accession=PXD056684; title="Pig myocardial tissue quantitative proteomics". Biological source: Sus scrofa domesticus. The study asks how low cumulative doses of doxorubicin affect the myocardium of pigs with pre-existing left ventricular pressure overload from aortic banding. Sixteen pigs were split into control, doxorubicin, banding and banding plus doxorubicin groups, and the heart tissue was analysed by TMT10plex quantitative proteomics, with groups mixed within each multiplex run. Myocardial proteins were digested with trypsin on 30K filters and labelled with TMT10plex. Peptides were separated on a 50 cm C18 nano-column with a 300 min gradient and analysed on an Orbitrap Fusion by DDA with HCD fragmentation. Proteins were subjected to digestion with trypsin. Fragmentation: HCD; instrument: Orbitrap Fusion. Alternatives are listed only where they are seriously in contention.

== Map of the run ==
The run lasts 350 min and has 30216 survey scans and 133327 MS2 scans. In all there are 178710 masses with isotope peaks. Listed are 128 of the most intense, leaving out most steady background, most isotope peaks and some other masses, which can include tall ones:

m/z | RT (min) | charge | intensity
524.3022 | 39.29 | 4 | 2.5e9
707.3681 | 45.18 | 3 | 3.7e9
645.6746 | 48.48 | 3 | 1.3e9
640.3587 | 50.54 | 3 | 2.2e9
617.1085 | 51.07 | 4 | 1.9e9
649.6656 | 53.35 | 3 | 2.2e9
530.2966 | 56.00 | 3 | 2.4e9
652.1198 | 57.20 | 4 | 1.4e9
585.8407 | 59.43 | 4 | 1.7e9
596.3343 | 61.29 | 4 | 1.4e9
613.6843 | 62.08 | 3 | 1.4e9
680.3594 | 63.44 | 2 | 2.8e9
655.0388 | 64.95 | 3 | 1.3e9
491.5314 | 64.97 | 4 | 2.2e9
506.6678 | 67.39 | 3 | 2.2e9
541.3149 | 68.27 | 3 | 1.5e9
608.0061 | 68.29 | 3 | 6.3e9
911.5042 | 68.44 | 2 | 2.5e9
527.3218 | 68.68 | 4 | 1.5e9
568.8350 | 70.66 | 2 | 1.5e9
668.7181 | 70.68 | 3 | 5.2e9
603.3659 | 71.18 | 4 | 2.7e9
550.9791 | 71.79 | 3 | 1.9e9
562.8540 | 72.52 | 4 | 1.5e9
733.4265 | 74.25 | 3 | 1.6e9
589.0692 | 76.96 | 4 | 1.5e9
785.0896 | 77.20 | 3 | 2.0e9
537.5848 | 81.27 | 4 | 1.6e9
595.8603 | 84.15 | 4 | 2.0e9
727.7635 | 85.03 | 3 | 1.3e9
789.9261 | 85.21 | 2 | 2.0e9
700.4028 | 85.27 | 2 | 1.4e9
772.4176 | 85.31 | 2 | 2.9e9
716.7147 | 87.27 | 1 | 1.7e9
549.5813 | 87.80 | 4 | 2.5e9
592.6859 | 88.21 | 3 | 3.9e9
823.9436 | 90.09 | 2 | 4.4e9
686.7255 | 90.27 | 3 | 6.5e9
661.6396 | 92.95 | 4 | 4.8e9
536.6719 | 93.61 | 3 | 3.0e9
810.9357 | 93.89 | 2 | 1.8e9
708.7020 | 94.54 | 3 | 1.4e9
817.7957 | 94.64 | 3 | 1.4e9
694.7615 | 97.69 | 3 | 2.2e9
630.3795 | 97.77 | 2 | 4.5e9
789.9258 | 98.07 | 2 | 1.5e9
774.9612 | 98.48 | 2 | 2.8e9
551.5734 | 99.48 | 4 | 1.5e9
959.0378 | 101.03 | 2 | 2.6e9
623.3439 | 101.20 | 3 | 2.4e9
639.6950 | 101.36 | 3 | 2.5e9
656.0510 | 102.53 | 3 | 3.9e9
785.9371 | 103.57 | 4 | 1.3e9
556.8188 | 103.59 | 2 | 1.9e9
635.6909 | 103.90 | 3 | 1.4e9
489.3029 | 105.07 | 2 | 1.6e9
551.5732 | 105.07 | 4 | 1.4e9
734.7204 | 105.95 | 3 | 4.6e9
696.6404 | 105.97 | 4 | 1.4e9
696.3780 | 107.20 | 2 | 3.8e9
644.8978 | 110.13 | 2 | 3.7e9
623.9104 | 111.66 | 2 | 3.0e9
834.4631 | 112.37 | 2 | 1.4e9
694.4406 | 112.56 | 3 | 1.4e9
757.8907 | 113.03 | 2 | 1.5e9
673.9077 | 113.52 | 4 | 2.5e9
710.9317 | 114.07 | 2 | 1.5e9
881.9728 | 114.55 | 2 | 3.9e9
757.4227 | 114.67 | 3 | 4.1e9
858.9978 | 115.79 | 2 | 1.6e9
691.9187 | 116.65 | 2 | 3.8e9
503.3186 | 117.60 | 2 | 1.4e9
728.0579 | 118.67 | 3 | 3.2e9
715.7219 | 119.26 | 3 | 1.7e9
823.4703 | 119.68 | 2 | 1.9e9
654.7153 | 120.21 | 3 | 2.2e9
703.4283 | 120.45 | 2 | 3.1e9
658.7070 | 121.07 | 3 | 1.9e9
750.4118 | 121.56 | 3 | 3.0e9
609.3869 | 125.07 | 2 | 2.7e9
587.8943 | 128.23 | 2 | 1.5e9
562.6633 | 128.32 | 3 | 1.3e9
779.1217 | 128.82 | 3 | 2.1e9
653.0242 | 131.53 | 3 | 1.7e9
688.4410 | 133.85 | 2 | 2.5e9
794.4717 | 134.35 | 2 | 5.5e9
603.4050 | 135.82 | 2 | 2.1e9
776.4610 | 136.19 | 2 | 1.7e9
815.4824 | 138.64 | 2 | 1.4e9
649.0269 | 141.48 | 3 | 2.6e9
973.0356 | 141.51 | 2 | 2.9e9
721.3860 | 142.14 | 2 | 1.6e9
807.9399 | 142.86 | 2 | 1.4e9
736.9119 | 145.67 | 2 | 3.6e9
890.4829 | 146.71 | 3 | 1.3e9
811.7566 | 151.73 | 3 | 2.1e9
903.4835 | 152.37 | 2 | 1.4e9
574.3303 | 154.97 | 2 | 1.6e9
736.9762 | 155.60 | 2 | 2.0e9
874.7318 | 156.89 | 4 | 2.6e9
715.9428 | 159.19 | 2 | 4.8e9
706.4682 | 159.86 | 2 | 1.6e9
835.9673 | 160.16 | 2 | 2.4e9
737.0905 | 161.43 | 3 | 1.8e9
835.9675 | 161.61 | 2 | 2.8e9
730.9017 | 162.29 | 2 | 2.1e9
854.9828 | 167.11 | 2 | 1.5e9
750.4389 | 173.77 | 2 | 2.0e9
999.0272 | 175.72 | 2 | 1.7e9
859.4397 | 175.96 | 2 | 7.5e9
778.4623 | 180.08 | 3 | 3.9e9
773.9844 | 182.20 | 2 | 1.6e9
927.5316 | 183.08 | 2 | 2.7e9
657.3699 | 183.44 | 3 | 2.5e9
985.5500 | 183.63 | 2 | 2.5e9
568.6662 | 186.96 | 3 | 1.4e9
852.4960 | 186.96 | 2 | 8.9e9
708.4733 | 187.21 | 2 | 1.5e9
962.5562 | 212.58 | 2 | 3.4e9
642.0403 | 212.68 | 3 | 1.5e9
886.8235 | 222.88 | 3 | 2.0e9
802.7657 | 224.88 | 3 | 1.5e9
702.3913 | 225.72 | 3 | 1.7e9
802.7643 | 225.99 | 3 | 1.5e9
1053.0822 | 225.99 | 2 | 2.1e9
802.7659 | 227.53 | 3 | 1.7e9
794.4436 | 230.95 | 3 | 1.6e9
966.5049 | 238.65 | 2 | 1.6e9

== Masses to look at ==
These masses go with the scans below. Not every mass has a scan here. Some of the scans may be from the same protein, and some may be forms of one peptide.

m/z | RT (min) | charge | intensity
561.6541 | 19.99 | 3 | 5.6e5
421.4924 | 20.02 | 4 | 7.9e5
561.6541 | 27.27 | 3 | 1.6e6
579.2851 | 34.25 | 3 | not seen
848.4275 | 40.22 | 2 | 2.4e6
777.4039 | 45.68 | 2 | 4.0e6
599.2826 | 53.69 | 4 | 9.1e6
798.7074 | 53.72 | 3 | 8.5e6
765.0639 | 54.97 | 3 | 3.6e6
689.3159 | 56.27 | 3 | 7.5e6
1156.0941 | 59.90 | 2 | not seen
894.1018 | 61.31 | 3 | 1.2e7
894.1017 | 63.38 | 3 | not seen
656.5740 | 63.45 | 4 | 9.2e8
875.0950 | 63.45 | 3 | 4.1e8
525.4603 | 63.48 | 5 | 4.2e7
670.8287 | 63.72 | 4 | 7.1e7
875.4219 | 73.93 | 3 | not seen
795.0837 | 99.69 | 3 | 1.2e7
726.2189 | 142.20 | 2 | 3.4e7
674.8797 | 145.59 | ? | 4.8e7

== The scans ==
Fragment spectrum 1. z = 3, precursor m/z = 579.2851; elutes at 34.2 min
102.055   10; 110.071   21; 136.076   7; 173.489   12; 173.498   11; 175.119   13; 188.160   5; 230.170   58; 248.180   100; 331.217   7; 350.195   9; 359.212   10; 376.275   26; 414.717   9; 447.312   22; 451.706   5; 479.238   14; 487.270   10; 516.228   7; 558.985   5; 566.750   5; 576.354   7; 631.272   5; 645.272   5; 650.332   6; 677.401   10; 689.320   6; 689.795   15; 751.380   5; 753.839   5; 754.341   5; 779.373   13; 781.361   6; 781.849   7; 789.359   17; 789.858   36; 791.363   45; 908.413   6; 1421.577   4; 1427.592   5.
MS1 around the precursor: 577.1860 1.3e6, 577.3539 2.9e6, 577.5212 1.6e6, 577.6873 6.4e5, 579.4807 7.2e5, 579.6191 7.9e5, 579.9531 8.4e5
Fragment ions: {"376.28": "y1 +K[TMT6plex]", "447.31": "y2 +A", "576.35": "y3 +E", "677.40": "y4 +T", "414.72": "y5^2 +E[Cation:Na]", "479.24": "y6^2 +E", "689.32": "y9^2 +QYE", "359.21": "b1 +[TMT6plex]-E", "487.27": "b2 +Q", "650.33": "b3 +Y", "779.37": "b4 +E", "908.41": "b5 +E", "331.22": "a1", "751.38": "a4", "102.06": "imm. E", "136.08": "imm. Y", "230.17": "tag ion"}
Interpretation: [TMT6plex]-EQYEEETEAK[TMT6plex] + a sodium ion in place of a proton (+21.982 Da) (site open) (0.90)

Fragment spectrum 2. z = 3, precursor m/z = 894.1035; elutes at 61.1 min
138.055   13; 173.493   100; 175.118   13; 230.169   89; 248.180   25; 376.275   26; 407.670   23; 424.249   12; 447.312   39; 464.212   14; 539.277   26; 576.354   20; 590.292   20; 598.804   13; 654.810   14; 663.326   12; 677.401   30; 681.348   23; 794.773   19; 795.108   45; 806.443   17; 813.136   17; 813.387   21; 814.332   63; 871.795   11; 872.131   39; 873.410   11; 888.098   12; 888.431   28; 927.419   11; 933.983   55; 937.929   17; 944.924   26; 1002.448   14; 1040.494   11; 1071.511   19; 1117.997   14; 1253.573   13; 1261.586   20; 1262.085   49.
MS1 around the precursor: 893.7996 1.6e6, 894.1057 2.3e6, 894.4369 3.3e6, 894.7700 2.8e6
Against scan 1, this peptide measures about 944.46 Da heavier. Recurring here: scan 1's y1, y2, y3 and y4.
Fragment ions: {"376.28": "y1 +K[TMT6plex]", "447.31": "y2 +A", "576.35": "y3 +E", "677.40": "y4 +T", "806.44": "y5 +E", "933.98": "y13^2", "1071.51": "y15^2 +C[Carbamidomethyl]D", "424.25": "b1 +[TMT6plex]-H[Carbamidomethyl]", "539.28": "b2 +D", "814.33": "b4 +C[Carbamidomethyl]D", "407.67": "b4^2", "927.42": "b5 +L", "464.21": "b5^2", "1040.49": "b6 +L", "598.80": "b7^2 +R", "663.33": "b8^2 +E", "873.41": "b11^2 +QYE", "937.93": "b12^2 +E", "1002.45": "b13^2 +E", "590.29": "b7-NH3^2", "654.81": "b8-NH3^2", "888.10": "precursor-H2O^3", "888.43": "precursor-NH3^3", "230.17": "tag ion"}
Interpretation: [TMT6plex]-H[Carbamidomethyl]DC[Carbamidomethyl]DLLREQYEEETEAK[TMT6plex] (0.90)

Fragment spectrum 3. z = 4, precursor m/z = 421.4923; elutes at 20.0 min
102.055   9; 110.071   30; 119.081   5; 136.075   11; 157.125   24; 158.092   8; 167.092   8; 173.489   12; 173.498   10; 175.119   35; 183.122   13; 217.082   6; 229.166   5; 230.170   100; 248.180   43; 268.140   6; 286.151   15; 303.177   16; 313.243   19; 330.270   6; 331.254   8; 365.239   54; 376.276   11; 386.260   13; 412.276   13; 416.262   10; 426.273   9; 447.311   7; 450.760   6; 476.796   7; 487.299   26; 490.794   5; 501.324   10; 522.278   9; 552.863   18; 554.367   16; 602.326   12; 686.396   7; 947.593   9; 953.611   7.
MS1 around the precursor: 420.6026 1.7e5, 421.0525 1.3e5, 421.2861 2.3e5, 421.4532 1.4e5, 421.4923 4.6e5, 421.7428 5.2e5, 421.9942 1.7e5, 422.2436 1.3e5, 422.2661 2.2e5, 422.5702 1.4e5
Fragment ions: {"175.12": "y1 +R", "303.18": "y2 +Q", "416.26": "y3 +I", "487.30": "y4 +A", "602.33": "y5 +D", "426.27": "b3^2 +[TMT6plex]-TK[TMT6plex]Y", "490.79": "b4^2 +E", "158.09": "y1-NH3", "286.15": "y2-NH3", "102.06": "imm. E", "136.08": "imm. Y", "230.17": "tag ion"}
Interpretation: [TMT6plex]-TK[TMT6plex]YETDAIQR (0.99)

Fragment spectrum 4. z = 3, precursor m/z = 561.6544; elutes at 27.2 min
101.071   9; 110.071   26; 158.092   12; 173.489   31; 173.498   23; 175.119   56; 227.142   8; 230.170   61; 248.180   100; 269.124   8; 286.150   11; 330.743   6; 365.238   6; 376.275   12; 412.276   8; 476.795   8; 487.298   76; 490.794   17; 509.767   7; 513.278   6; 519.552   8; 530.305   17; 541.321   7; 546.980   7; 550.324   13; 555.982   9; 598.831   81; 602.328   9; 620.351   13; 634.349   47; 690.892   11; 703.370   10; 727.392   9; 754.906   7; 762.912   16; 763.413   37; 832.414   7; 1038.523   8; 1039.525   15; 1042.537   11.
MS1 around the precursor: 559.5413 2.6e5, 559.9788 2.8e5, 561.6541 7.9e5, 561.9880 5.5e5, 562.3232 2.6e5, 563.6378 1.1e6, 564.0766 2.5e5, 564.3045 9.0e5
Same neutral mass as scan 3, in a different charge state, but 7 min later. Recurring here: that scan's b4^2, y1, y4 and y5.
Fragment ions: {"175.12": "y1 +R", "487.30": "y4 +AIQ", "602.33": "y5 +D", "703.37": "y6 +T", "832.41": "y7 +E", "490.79": "b4^2", "541.32": "b5^2 +T", "598.83": "b6^2 +D", "634.35": "b7^2 +A", "690.89": "b8^2 +I", "158.09": "y1-NH3", "286.15": "y2-NH3", "555.98": "precursor-NH3^3", "101.07": "imm. Q", "230.17": "tag ion"}
Interpretation: [TMT6plex]-TK[TMT6plex]YETDAIQR (0.99)

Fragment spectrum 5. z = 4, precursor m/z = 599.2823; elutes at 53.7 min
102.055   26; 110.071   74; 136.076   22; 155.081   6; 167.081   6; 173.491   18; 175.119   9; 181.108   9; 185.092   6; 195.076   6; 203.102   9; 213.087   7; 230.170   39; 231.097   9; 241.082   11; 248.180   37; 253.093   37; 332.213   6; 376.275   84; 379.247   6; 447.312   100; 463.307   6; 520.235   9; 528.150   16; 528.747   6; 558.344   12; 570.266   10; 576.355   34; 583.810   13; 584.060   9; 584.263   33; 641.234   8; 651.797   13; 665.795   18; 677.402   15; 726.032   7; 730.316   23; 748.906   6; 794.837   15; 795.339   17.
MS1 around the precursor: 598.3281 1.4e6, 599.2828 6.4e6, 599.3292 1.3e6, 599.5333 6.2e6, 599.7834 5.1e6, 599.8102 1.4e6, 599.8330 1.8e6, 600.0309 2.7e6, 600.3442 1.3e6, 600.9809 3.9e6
Compared with scan 2, the neutral mass is about 286.19 Da lighter. Shared peaks include scan 2's y1, y2, y3 and y4. Moved by the same mass, divided by the ion's charge: that scan's b2 to 253.09, b4 to 528.15, b5 to 641.23, b8^2 to 520.24, b11^2 to 730.32.
Fragment ions: {"376.28": "y1 +K[TMT6plex]", "447.31": "y2 +A", "576.36": "y3 +E", "677.40": "y4 +T", "253.09": "b2 +HD", "528.15": "b4 +C[Carbamidomethyl]D", "641.23": "b5 +L", "520.24": "b8^2 +LRE", "584.26": "b9^2 +Q", "665.80": "b10^2 +Y", "730.32": "b11^2 +E", "794.84": "b12^2 +E", "558.34": "y3-H2O", "203.10": "internal ET-CO", "213.09": "internal ET-H2O", "231.10": "internal ET", "102.06": "imm. E", "110.07": "imm. H", "136.08": "imm. Y", "230.17": "tag ion", "795.34": "b12^2 iso1"}
Interpretation: HDC[Carbamidomethyl]DLLREQYEEETEAK[TMT6plex] (0.99)

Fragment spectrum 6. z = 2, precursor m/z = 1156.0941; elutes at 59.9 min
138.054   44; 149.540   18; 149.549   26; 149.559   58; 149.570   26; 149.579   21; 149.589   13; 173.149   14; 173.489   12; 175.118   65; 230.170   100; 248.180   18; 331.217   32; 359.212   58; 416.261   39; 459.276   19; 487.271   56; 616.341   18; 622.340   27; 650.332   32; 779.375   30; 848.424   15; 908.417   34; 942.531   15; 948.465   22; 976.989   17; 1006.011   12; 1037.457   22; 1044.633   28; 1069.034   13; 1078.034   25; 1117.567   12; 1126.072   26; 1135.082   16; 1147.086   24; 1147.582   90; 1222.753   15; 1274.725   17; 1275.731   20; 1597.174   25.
Compared with scan 1, the neutral mass is about 575.34 Da heavier. Shared peaks include scan 1's b1, b2, b3, b4 and b5. Shifted by that mass, divided by the ion's charge: scan 1's y9^2 to 976.99 (y14^2 here).
Fragment ions: {"175.12": "y1 +R", "416.26": "y3 +LQ", "616.34": "y5 +AE", "1044.63": "y7 +AK[TMT6plex]", "1274.73": "y9 +TE", "976.99": "y14^2", "359.21": "b1 +[TMT6plex]-E", "487.27": "b2 +Q", "650.33": "b3 +Y", "779.38": "b4 +E", "908.42": "b5 +E", "1037.46": "b6 +E", "848.42": "b10^2", "948.47": "b12^2 +AE", "1069.03": "b14^2 +LQ", "331.22": "a1", "459.28": "a2", "622.34": "a3", "1147.09": "precursor-H2O^2", "1147.58": "precursor-NH3^2", "230.17": "tag ion", "1275.73": "y9 iso1"}
Interpretation: [TMT6plex]-EQYEEETEAK[TMT6plex]AELQR (0.99)

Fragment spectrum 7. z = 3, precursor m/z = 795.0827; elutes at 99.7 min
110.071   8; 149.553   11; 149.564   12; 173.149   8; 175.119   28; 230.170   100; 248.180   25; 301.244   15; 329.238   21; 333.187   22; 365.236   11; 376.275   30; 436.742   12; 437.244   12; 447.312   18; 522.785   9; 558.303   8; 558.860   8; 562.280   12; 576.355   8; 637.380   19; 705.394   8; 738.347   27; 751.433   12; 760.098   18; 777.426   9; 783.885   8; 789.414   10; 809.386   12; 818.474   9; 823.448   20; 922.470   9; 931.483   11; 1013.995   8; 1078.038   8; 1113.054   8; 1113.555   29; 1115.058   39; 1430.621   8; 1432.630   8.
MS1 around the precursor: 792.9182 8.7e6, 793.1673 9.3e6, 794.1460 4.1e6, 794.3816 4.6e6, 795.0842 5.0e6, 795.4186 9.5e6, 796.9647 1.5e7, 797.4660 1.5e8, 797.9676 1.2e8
Fragment ions: {"376.28": "y1 +K[TMT6plex]", "447.31": "y2 +A", "576.36": "y3 +E", "705.39": "y4 +E", "818.47": "y5 +L", "823.45": "y12^2", "931.48": "y14^2 +TD", "738.35": "b4", "809.39": "b5 +A", "922.47": "b6 +I", "365.24": "a1", "789.41": "precursor-NH3^3", "230.17": "tag ion"}
Interpretation: [TMT6plex]-YETDAIQRTEELEEAK[TMT6plex] (0.99)

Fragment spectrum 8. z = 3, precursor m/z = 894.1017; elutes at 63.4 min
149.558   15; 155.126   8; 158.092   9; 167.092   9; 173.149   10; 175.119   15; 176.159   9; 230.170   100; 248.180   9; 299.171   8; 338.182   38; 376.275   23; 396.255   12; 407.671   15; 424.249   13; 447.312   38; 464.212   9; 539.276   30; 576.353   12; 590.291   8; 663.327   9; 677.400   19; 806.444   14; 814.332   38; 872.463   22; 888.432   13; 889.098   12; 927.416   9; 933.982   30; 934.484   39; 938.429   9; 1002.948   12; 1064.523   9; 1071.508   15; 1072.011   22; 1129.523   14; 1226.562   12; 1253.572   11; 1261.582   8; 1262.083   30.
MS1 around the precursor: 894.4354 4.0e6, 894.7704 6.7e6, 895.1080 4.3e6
Same precursor as scan 2, but 2 min later. Recurring here: scan 2's b8^2, y1, y2, y3, y4, y5, y13^2 and y15^2.
Fragment ions: {"376.28": "y1 +K[TMT6plex]", "447.31": "y2 +A", "576.35": "y3 +E", "677.40": "y4 +T", "806.44": "y5 +E", "1064.52": "y7 +EE", "933.98": "y13^2", "1071.51": "y15^2 +C[Carbamidomethyl]D", "424.25": "b1 +[TMT6plex]-H[Carbamidomethyl]", "539.28": "b2 +D", "814.33": "b4 +C[Carbamidomethyl]D", "407.67": "b4^2", "927.42": "b5 +L", "464.21": "b5^2", "663.33": "b8^2 +LRE", "590.29": "b7-NH3^2", "396.26": "a1", "888.43": "precursor-NH3^3", "230.17": "tag ion", "934.48": "y13^2 iso1", "1072.01": "y15^2 iso1"}
Interpretation: [TMT6plex]-H[Carbamidomethyl]DC[Carbamidomethyl]DLLREQYEEETEAK[TMT6plex] (0.90)

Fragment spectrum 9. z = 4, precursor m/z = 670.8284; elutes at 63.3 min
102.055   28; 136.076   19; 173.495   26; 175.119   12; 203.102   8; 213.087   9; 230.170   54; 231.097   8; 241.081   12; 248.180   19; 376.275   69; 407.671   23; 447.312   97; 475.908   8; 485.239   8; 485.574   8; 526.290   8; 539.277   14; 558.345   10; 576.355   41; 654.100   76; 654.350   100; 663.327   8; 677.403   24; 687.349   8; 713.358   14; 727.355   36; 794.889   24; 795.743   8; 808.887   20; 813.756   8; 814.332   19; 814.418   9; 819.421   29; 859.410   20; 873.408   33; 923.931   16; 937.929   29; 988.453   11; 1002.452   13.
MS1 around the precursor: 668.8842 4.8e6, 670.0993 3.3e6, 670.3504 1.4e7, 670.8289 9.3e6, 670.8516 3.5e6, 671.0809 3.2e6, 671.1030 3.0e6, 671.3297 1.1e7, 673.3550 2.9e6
Same neutral mass as scan 8, in a different charge state and at about the same time. The peaks in common include scan 8's b2, b4, b4^2, b8^2, y1, y2, y3 and y4.
Fragment ions: {"376.28": "y1 +K[TMT6plex]", "447.31": "y2 +A", "576.36": "y3 +E", "677.40": "y4 +T", "539.28": "b2 +[TMT6plex]-H[Carbamidomethyl]D", "814.33": "b4 +C[Carbamidomethyl]D", "407.67": "b4^2", "663.33": "b8^2", "727.36": "b9^2 +Q", "485.24": "b9^3", "808.89": "b10^2 +Y", "873.41": "b11^2 +E", "937.93": "b12^2 +E", "1002.45": "b13^2 +E", "558.35": "y3-H2O", "203.10": "internal ET-CO", "213.09": "internal ET-H2O", "231.10": "internal ET", "102.06": "imm. E", "136.08": "imm. Y", "230.17": "tag ion", "485.57": "b9^3 iso1"}
Interpretation: [TMT6plex]-H[Carbamidomethyl]DC[Carbamidomethyl]DLLREQYEEETEAK[TMT6plex] (0.75)

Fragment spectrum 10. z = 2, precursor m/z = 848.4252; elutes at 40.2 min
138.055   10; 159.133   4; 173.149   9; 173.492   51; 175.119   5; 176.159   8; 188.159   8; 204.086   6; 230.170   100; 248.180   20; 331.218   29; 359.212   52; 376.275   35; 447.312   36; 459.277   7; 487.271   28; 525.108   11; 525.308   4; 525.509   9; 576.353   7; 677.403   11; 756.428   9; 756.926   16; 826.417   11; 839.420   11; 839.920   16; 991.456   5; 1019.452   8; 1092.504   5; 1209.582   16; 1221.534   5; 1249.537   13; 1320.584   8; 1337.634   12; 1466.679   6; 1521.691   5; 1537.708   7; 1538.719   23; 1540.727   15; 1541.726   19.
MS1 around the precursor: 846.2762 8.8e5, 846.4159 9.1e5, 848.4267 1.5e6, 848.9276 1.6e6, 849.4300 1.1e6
Fragment ions: {"376.28": "y1 +K[TMT6plex]", "447.31": "y2 +A", "576.35": "y3 +E", "677.40": "y4 +T", "1209.58": "y8", "1337.63": "y9 +Q", "359.21": "b1 +[TMT6plex]-E", "487.27": "b2 +Q", "1019.45": "b6", "1249.54": "b8 +TE", "1320.58": "b9 +A", "331.22": "a1", "459.28": "a2", "991.46": "a6", "839.42": "precursor-H2O^2", "839.92": "precursor-NH3^2", "230.17": "tag ion"}
Interpretation: [TMT6plex]-EQYE[Dehydrated]EETEAK[TMT6plex] (0.30); or [TMT6plex]-EQYEE[Dehydrated]ETEAK[TMT6plex] (0.30); or [TMT6plex]-EQYEEE[Dehydrated]TEAK[TMT6plex] (0.30)

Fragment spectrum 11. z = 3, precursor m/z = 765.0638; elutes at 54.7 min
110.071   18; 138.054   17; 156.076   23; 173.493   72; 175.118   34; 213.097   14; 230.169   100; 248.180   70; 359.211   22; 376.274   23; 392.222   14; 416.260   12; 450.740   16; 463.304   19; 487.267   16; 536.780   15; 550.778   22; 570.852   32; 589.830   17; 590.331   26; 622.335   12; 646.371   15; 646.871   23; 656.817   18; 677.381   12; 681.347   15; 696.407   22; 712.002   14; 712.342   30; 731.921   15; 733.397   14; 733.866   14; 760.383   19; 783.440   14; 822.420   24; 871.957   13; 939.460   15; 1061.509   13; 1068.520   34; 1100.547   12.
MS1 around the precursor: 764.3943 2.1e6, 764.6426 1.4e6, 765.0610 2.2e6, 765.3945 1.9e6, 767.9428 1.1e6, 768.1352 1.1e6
Fragment ions: {"175.12": "y1 +R", "416.26": "y3 +LQ", "822.42": "y12^2", "359.21": "b1 +[TMT6plex]-E", "487.27": "b2 +Q", "939.46": "b12^2", "622.34": "a3", "230.17": "tag ion"}
Interpretation: [TMT6plex]-EQYEEE[Dehydrated]TEAK[TMT6plex]AELQR (0.05); or [TMT6plex]-EQYEEETE[Dehydrated]AK[TMT6plex]AELQR (0.05); or [TMT6plex]-EQYEEETEAK[TMT6plex]AE[Dehydrated]LQR (0.05); or [TMT6plex]-EQYEE[Dehydrated]ETEAK[TMT6plex]AELQR (0.05)

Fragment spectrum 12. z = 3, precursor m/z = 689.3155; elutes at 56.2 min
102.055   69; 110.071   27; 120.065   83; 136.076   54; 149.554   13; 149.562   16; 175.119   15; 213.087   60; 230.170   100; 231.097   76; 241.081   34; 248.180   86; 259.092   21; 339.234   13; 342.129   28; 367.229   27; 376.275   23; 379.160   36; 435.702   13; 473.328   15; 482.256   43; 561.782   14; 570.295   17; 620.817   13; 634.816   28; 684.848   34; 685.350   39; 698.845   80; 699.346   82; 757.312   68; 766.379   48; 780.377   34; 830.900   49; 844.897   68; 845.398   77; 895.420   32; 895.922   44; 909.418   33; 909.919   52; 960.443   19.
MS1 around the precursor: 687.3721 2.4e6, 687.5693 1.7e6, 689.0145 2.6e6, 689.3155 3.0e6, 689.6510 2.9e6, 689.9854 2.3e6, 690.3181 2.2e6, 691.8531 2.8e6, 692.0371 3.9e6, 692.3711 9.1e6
Fragment ions: {"120.07": "y1 +T", "367.23": "b1 +[TMT6plex]-H", "482.26": "b2 +D", "757.31": "b4 +C[Carbamidomethyl]D", "379.16": "b4^2", "435.70": "b5^2 +L", "570.30": "b7^2 +LR", "634.82": "b8^2 +E", "698.85": "b9^2 +Q", "780.38": "b10^2 +Y", "844.90": "b11^2 +E", "909.42": "b12^2 +E", "102.06": "y1-H2O", "231.10": "y2-H2O", "561.78": "b7-NH3^2", "339.23": "a1", "241.08": "internal EE-H2O", "259.09": "internal EE", "110.07": "imm. H", "136.08": "imm. Y", "230.17": "tag ion", "699.35": "b9^2 iso1", "845.40": "b11^2 iso1", "909.92": "b12^2 iso1"}
Interpretation: [TMT6plex]-HDC[Carbamidomethyl]DLLREQYEEET (0.99)

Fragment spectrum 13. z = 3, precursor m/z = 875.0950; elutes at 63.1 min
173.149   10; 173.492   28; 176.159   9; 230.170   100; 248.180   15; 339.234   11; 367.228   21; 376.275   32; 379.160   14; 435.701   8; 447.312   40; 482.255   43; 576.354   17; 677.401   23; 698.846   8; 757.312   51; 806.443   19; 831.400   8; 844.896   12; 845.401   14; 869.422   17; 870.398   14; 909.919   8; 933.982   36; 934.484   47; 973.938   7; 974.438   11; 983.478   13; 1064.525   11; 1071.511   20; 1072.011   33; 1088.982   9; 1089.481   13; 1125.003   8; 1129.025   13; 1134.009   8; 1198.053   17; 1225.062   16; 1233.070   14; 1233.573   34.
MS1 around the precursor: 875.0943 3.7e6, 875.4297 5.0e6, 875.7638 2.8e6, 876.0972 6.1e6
Compared with scan 8, this peptide measures about 57.02 Da lighter. Recurring here: scan 8's y1, y2, y3, y4, y5, y7, y13^2 and y15^2. Moved by the same mass, divided by the ion's charge: that scan's b1 to 367.23, b2 to 482.26, b4 to 757.31, b4^2 to 379.16, b5 to 870.40.
Fragment ions: {"376.28": "y1 +K[TMT6plex]", "447.31": "y2 +A", "576.35": "y3 +E", "677.40": "y4 +T", "806.44": "y5 +E", "1064.53": "y7 +EE", "933.98": "y13^2", "1071.51": "y15^2 +C[Carbamidomethyl]D", "1129.03": "y16^2 +D", "367.23": "b1 +[TMT6plex]-H", "482.26": "b2 +D", "757.31": "b4 +C[Carbamidomethyl]D", "379.16": "b4^2", "870.40": "b5 +L", "435.70": "b5^2", "983.48": "b6 +L", "698.85": "b9^2 +REQ", "844.90": "b11^2 +YE", "973.94": "b13^2 +EE", "1088.98": "b15^2 +TE", "339.23": "a1", "869.42": "precursor-NH3^3", "230.17": "tag ion", "845.40": "b11^2 iso1", "934.48": "y13^2 iso1", "974.44": "b13^2 iso1", "1072.01": "y15^2 iso1", "1089.48": "b15^2 iso1"}
Interpretation: [TMT6plex]-HDC[Carbamidomethyl]DLLREQYEEETEAK[TMT6plex] (0.99)

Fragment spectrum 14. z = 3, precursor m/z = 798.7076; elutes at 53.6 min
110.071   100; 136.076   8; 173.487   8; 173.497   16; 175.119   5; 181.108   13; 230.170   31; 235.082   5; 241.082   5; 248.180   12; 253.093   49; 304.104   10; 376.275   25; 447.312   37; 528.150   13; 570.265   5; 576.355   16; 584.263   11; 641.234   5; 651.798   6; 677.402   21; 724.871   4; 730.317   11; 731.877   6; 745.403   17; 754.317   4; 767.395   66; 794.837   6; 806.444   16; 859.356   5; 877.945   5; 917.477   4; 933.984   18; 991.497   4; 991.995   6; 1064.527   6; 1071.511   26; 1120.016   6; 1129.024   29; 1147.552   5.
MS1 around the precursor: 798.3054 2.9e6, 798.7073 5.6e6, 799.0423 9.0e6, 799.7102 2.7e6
Same neutral mass as scan 5, at another charge and at about the same time. Recurring here: that scan's b5, b9^2, b11^2, b12^2, y1, y2, y3 and y4.
Fragment ions: {"376.28": "y1 +K[TMT6plex]", "447.31": "y2 +A", "576.36": "y3 +E", "677.40": "y4 +T", "806.44": "y5 +E", "1064.53": "y7 +EE", "933.98": "y13^2", "991.50": "y14^2 +D", "1071.51": "y15^2 +C[Carbamidomethyl]", "1129.02": "y16^2 +D", "253.09": "b2 +HD", "528.15": "b4 +C[Carbamidomethyl]D", "641.23": "b5 +L", "754.32": "b6 +L", "584.26": "b9^2 +REQ", "730.32": "b11^2 +YE", "794.84": "b12^2 +E", "859.36": "b13^2 +E", "917.48": "y6-H2O", "1120.02": "y16-H2O^2", "235.08": "b2-H2O", "110.07": "imm. H", "136.08": "imm. Y", "230.17": "tag ion", "992.00": "y14^2 iso1"}
Interpretation: HDC[Carbamidomethyl]DLLREQYEEETEAK[TMT6plex] (0.99)

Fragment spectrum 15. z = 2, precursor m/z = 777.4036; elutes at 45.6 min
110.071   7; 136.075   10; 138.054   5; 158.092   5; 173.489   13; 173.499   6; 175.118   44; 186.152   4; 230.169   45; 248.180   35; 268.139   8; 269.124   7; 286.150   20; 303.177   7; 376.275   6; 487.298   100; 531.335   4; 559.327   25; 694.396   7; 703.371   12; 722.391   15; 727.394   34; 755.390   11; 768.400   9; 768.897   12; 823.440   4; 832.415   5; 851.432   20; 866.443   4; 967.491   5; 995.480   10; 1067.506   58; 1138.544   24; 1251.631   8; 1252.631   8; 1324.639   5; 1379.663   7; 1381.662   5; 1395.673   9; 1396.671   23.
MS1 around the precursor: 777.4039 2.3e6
Relative to scan 3, the neutral mass is about 129.15 Da lighter. Shared peaks include that scan's y1, y2 and y4.
Fragment ions: {"175.12": "y1 +R", "303.18": "y2 +Q", "487.30": "y4 +AI", "703.37": "y6 +TD", "832.42": "y7 +E", "995.48": "y8 +Y", "559.33": "b2 +[TMT6plex]-TK[Succinyl]", "722.39": "b3 +Y", "851.43": "b4 +E", "1067.51": "b6 +TD", "1138.54": "b7 +A", "1251.63": "b8 +I", "158.09": "y1-NH3", "286.15": "y2-NH3", "531.34": "a2", "694.40": "a3", "823.44": "a4", "768.40": "precursor-H2O^2", "136.08": "imm. Y", "230.17": "tag ion", "768.90": "precursor-H2O^2 iso1", "1252.63": "b8 iso1"}
Interpretation: [TMT6plex]-TK[Succinyl]YETDAIQR (0.90)

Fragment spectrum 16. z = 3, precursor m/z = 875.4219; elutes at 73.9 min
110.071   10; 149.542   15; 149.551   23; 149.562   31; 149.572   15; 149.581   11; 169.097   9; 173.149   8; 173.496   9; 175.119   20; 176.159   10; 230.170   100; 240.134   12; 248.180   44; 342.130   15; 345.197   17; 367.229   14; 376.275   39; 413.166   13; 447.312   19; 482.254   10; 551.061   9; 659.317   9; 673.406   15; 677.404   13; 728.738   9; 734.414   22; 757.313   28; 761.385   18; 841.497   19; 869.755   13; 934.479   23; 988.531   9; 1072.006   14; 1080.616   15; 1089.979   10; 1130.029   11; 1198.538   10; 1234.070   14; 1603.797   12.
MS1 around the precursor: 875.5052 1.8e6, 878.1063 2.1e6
Relative to scan 13, the neutral mass is about 0.98 Da heavier. Recurring here: that scan's b1, b2, b4, y1, y2 and y4. Moved by the same mass, divided by the ion's charge: that scan's y13^2 to 934.48, y15^2 to 1072.01.
Fragment ions: {"376.28": "y1 +K[TMT6plex]", "447.31": "y2 +A", "677.40": "y4 +TE", "934.48": "y13^2", "1072.01": "y15^2 +C[Carbamidomethyl]D", "367.23": "b1 +[TMT6plex]-H", "482.25": "b2 +D", "757.31": "b4 +C[Carbamidomethyl]D", "869.76": "precursor-NH3^3", "110.07": "imm. H", "230.17": "tag ion"}
Interpretation: [TMT6plex]-HDC[Carbamidomethyl]DLLREQ[Deamidated]YEEETEAK[TMT6plex] (0.75)

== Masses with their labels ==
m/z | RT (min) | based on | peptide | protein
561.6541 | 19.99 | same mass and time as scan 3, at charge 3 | [TMT6plex]-TK[TMT6plex]YETDAIQR | MYH7 (or a close relative)
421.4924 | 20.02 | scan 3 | [TMT6plex]-TK[TMT6plex]YETDAIQR | MYH7 (or a close relative)
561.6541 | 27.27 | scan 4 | [TMT6plex]-TK[TMT6plex]YETDAIQR | MYH7 (or a close relative)
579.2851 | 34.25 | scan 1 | [TMT6plex]-EQYEEETEAK[TMT6plex] plus a sodium ion in place of a proton (+21.982 Da), site not determined | MYH7
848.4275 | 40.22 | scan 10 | [TMT6plex]-EQYE[Dehydrated]EETEAK[TMT6plex] (site uncertain) | MYH7
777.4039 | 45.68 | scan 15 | [TMT6plex]-TK[Succinyl]YETDAIQR | MYH7 (or a close relative)
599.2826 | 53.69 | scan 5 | HDC[Carbamidomethyl]DLLREQYEEETEAK[TMT6plex] | MYH7
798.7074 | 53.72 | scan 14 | HDC[Carbamidomethyl]DLLREQYEEETEAK[TMT6plex] | MYH7
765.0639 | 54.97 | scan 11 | [TMT6plex]-EQYEEE[Dehydrated]TEAK[TMT6plex]AELQR (only a guess) | MYH7, if the peptide is right
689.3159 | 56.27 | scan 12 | [TMT6plex]-HDC[Carbamidomethyl]DLLREQYEEET | MYH7
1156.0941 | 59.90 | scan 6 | [TMT6plex]-EQYEEETEAK[TMT6plex]AELQR | MYH7
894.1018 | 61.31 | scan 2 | [TMT6plex]-H[Carbamidomethyl]DC[Carbamidomethyl]DLLREQYEEETEAK[TMT6plex] | MYH7
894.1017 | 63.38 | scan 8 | [TMT6plex]-H[Carbamidomethyl]DC[Carbamidomethyl]DLLREQYEEETEAK[TMT6plex] | MYH7
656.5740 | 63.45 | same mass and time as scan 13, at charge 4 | [TMT6plex]-HDC[Carbamidomethyl]DLLREQYEEETEAK[TMT6plex] | MYH7
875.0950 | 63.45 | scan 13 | [TMT6plex]-HDC[Carbamidomethyl]DLLREQYEEETEAK[TMT6plex] | MYH7
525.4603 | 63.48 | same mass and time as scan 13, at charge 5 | [TMT6plex]-HDC[Carbamidomethyl]DLLREQYEEETEAK[TMT6plex] | MYH7
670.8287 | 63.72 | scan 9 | [TMT6plex]-H[Carbamidomethyl]DC[Carbamidomethyl]DLLREQYEEETEAK[TMT6plex] (uncertain) | MYH7, if the peptide is right
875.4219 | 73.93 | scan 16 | [TMT6plex]-HDC[Carbamidomethyl]DLLREQ[Deamidated]YEEETEAK[TMT6plex] (uncertain) | MYH7, if the peptide is right
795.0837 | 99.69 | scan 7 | [TMT6plex]-YETDAIQRTEELEEAK[TMT6plex] | MYH7 (or a close relative)
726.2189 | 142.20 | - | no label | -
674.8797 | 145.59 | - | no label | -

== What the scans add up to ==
- Scans 1, 2, 3, 4, 5, 6, 7, 8, 10, 12, 13, 14 and 15: 6 peptides of Myosin-7 (MYH7, P79293). These scans cover residues 1338-1359 and 1373-1390 of its 1935 residues. 2 of the peptides could also come from a close relative. Scans 9, 11 and 16 may belong here too.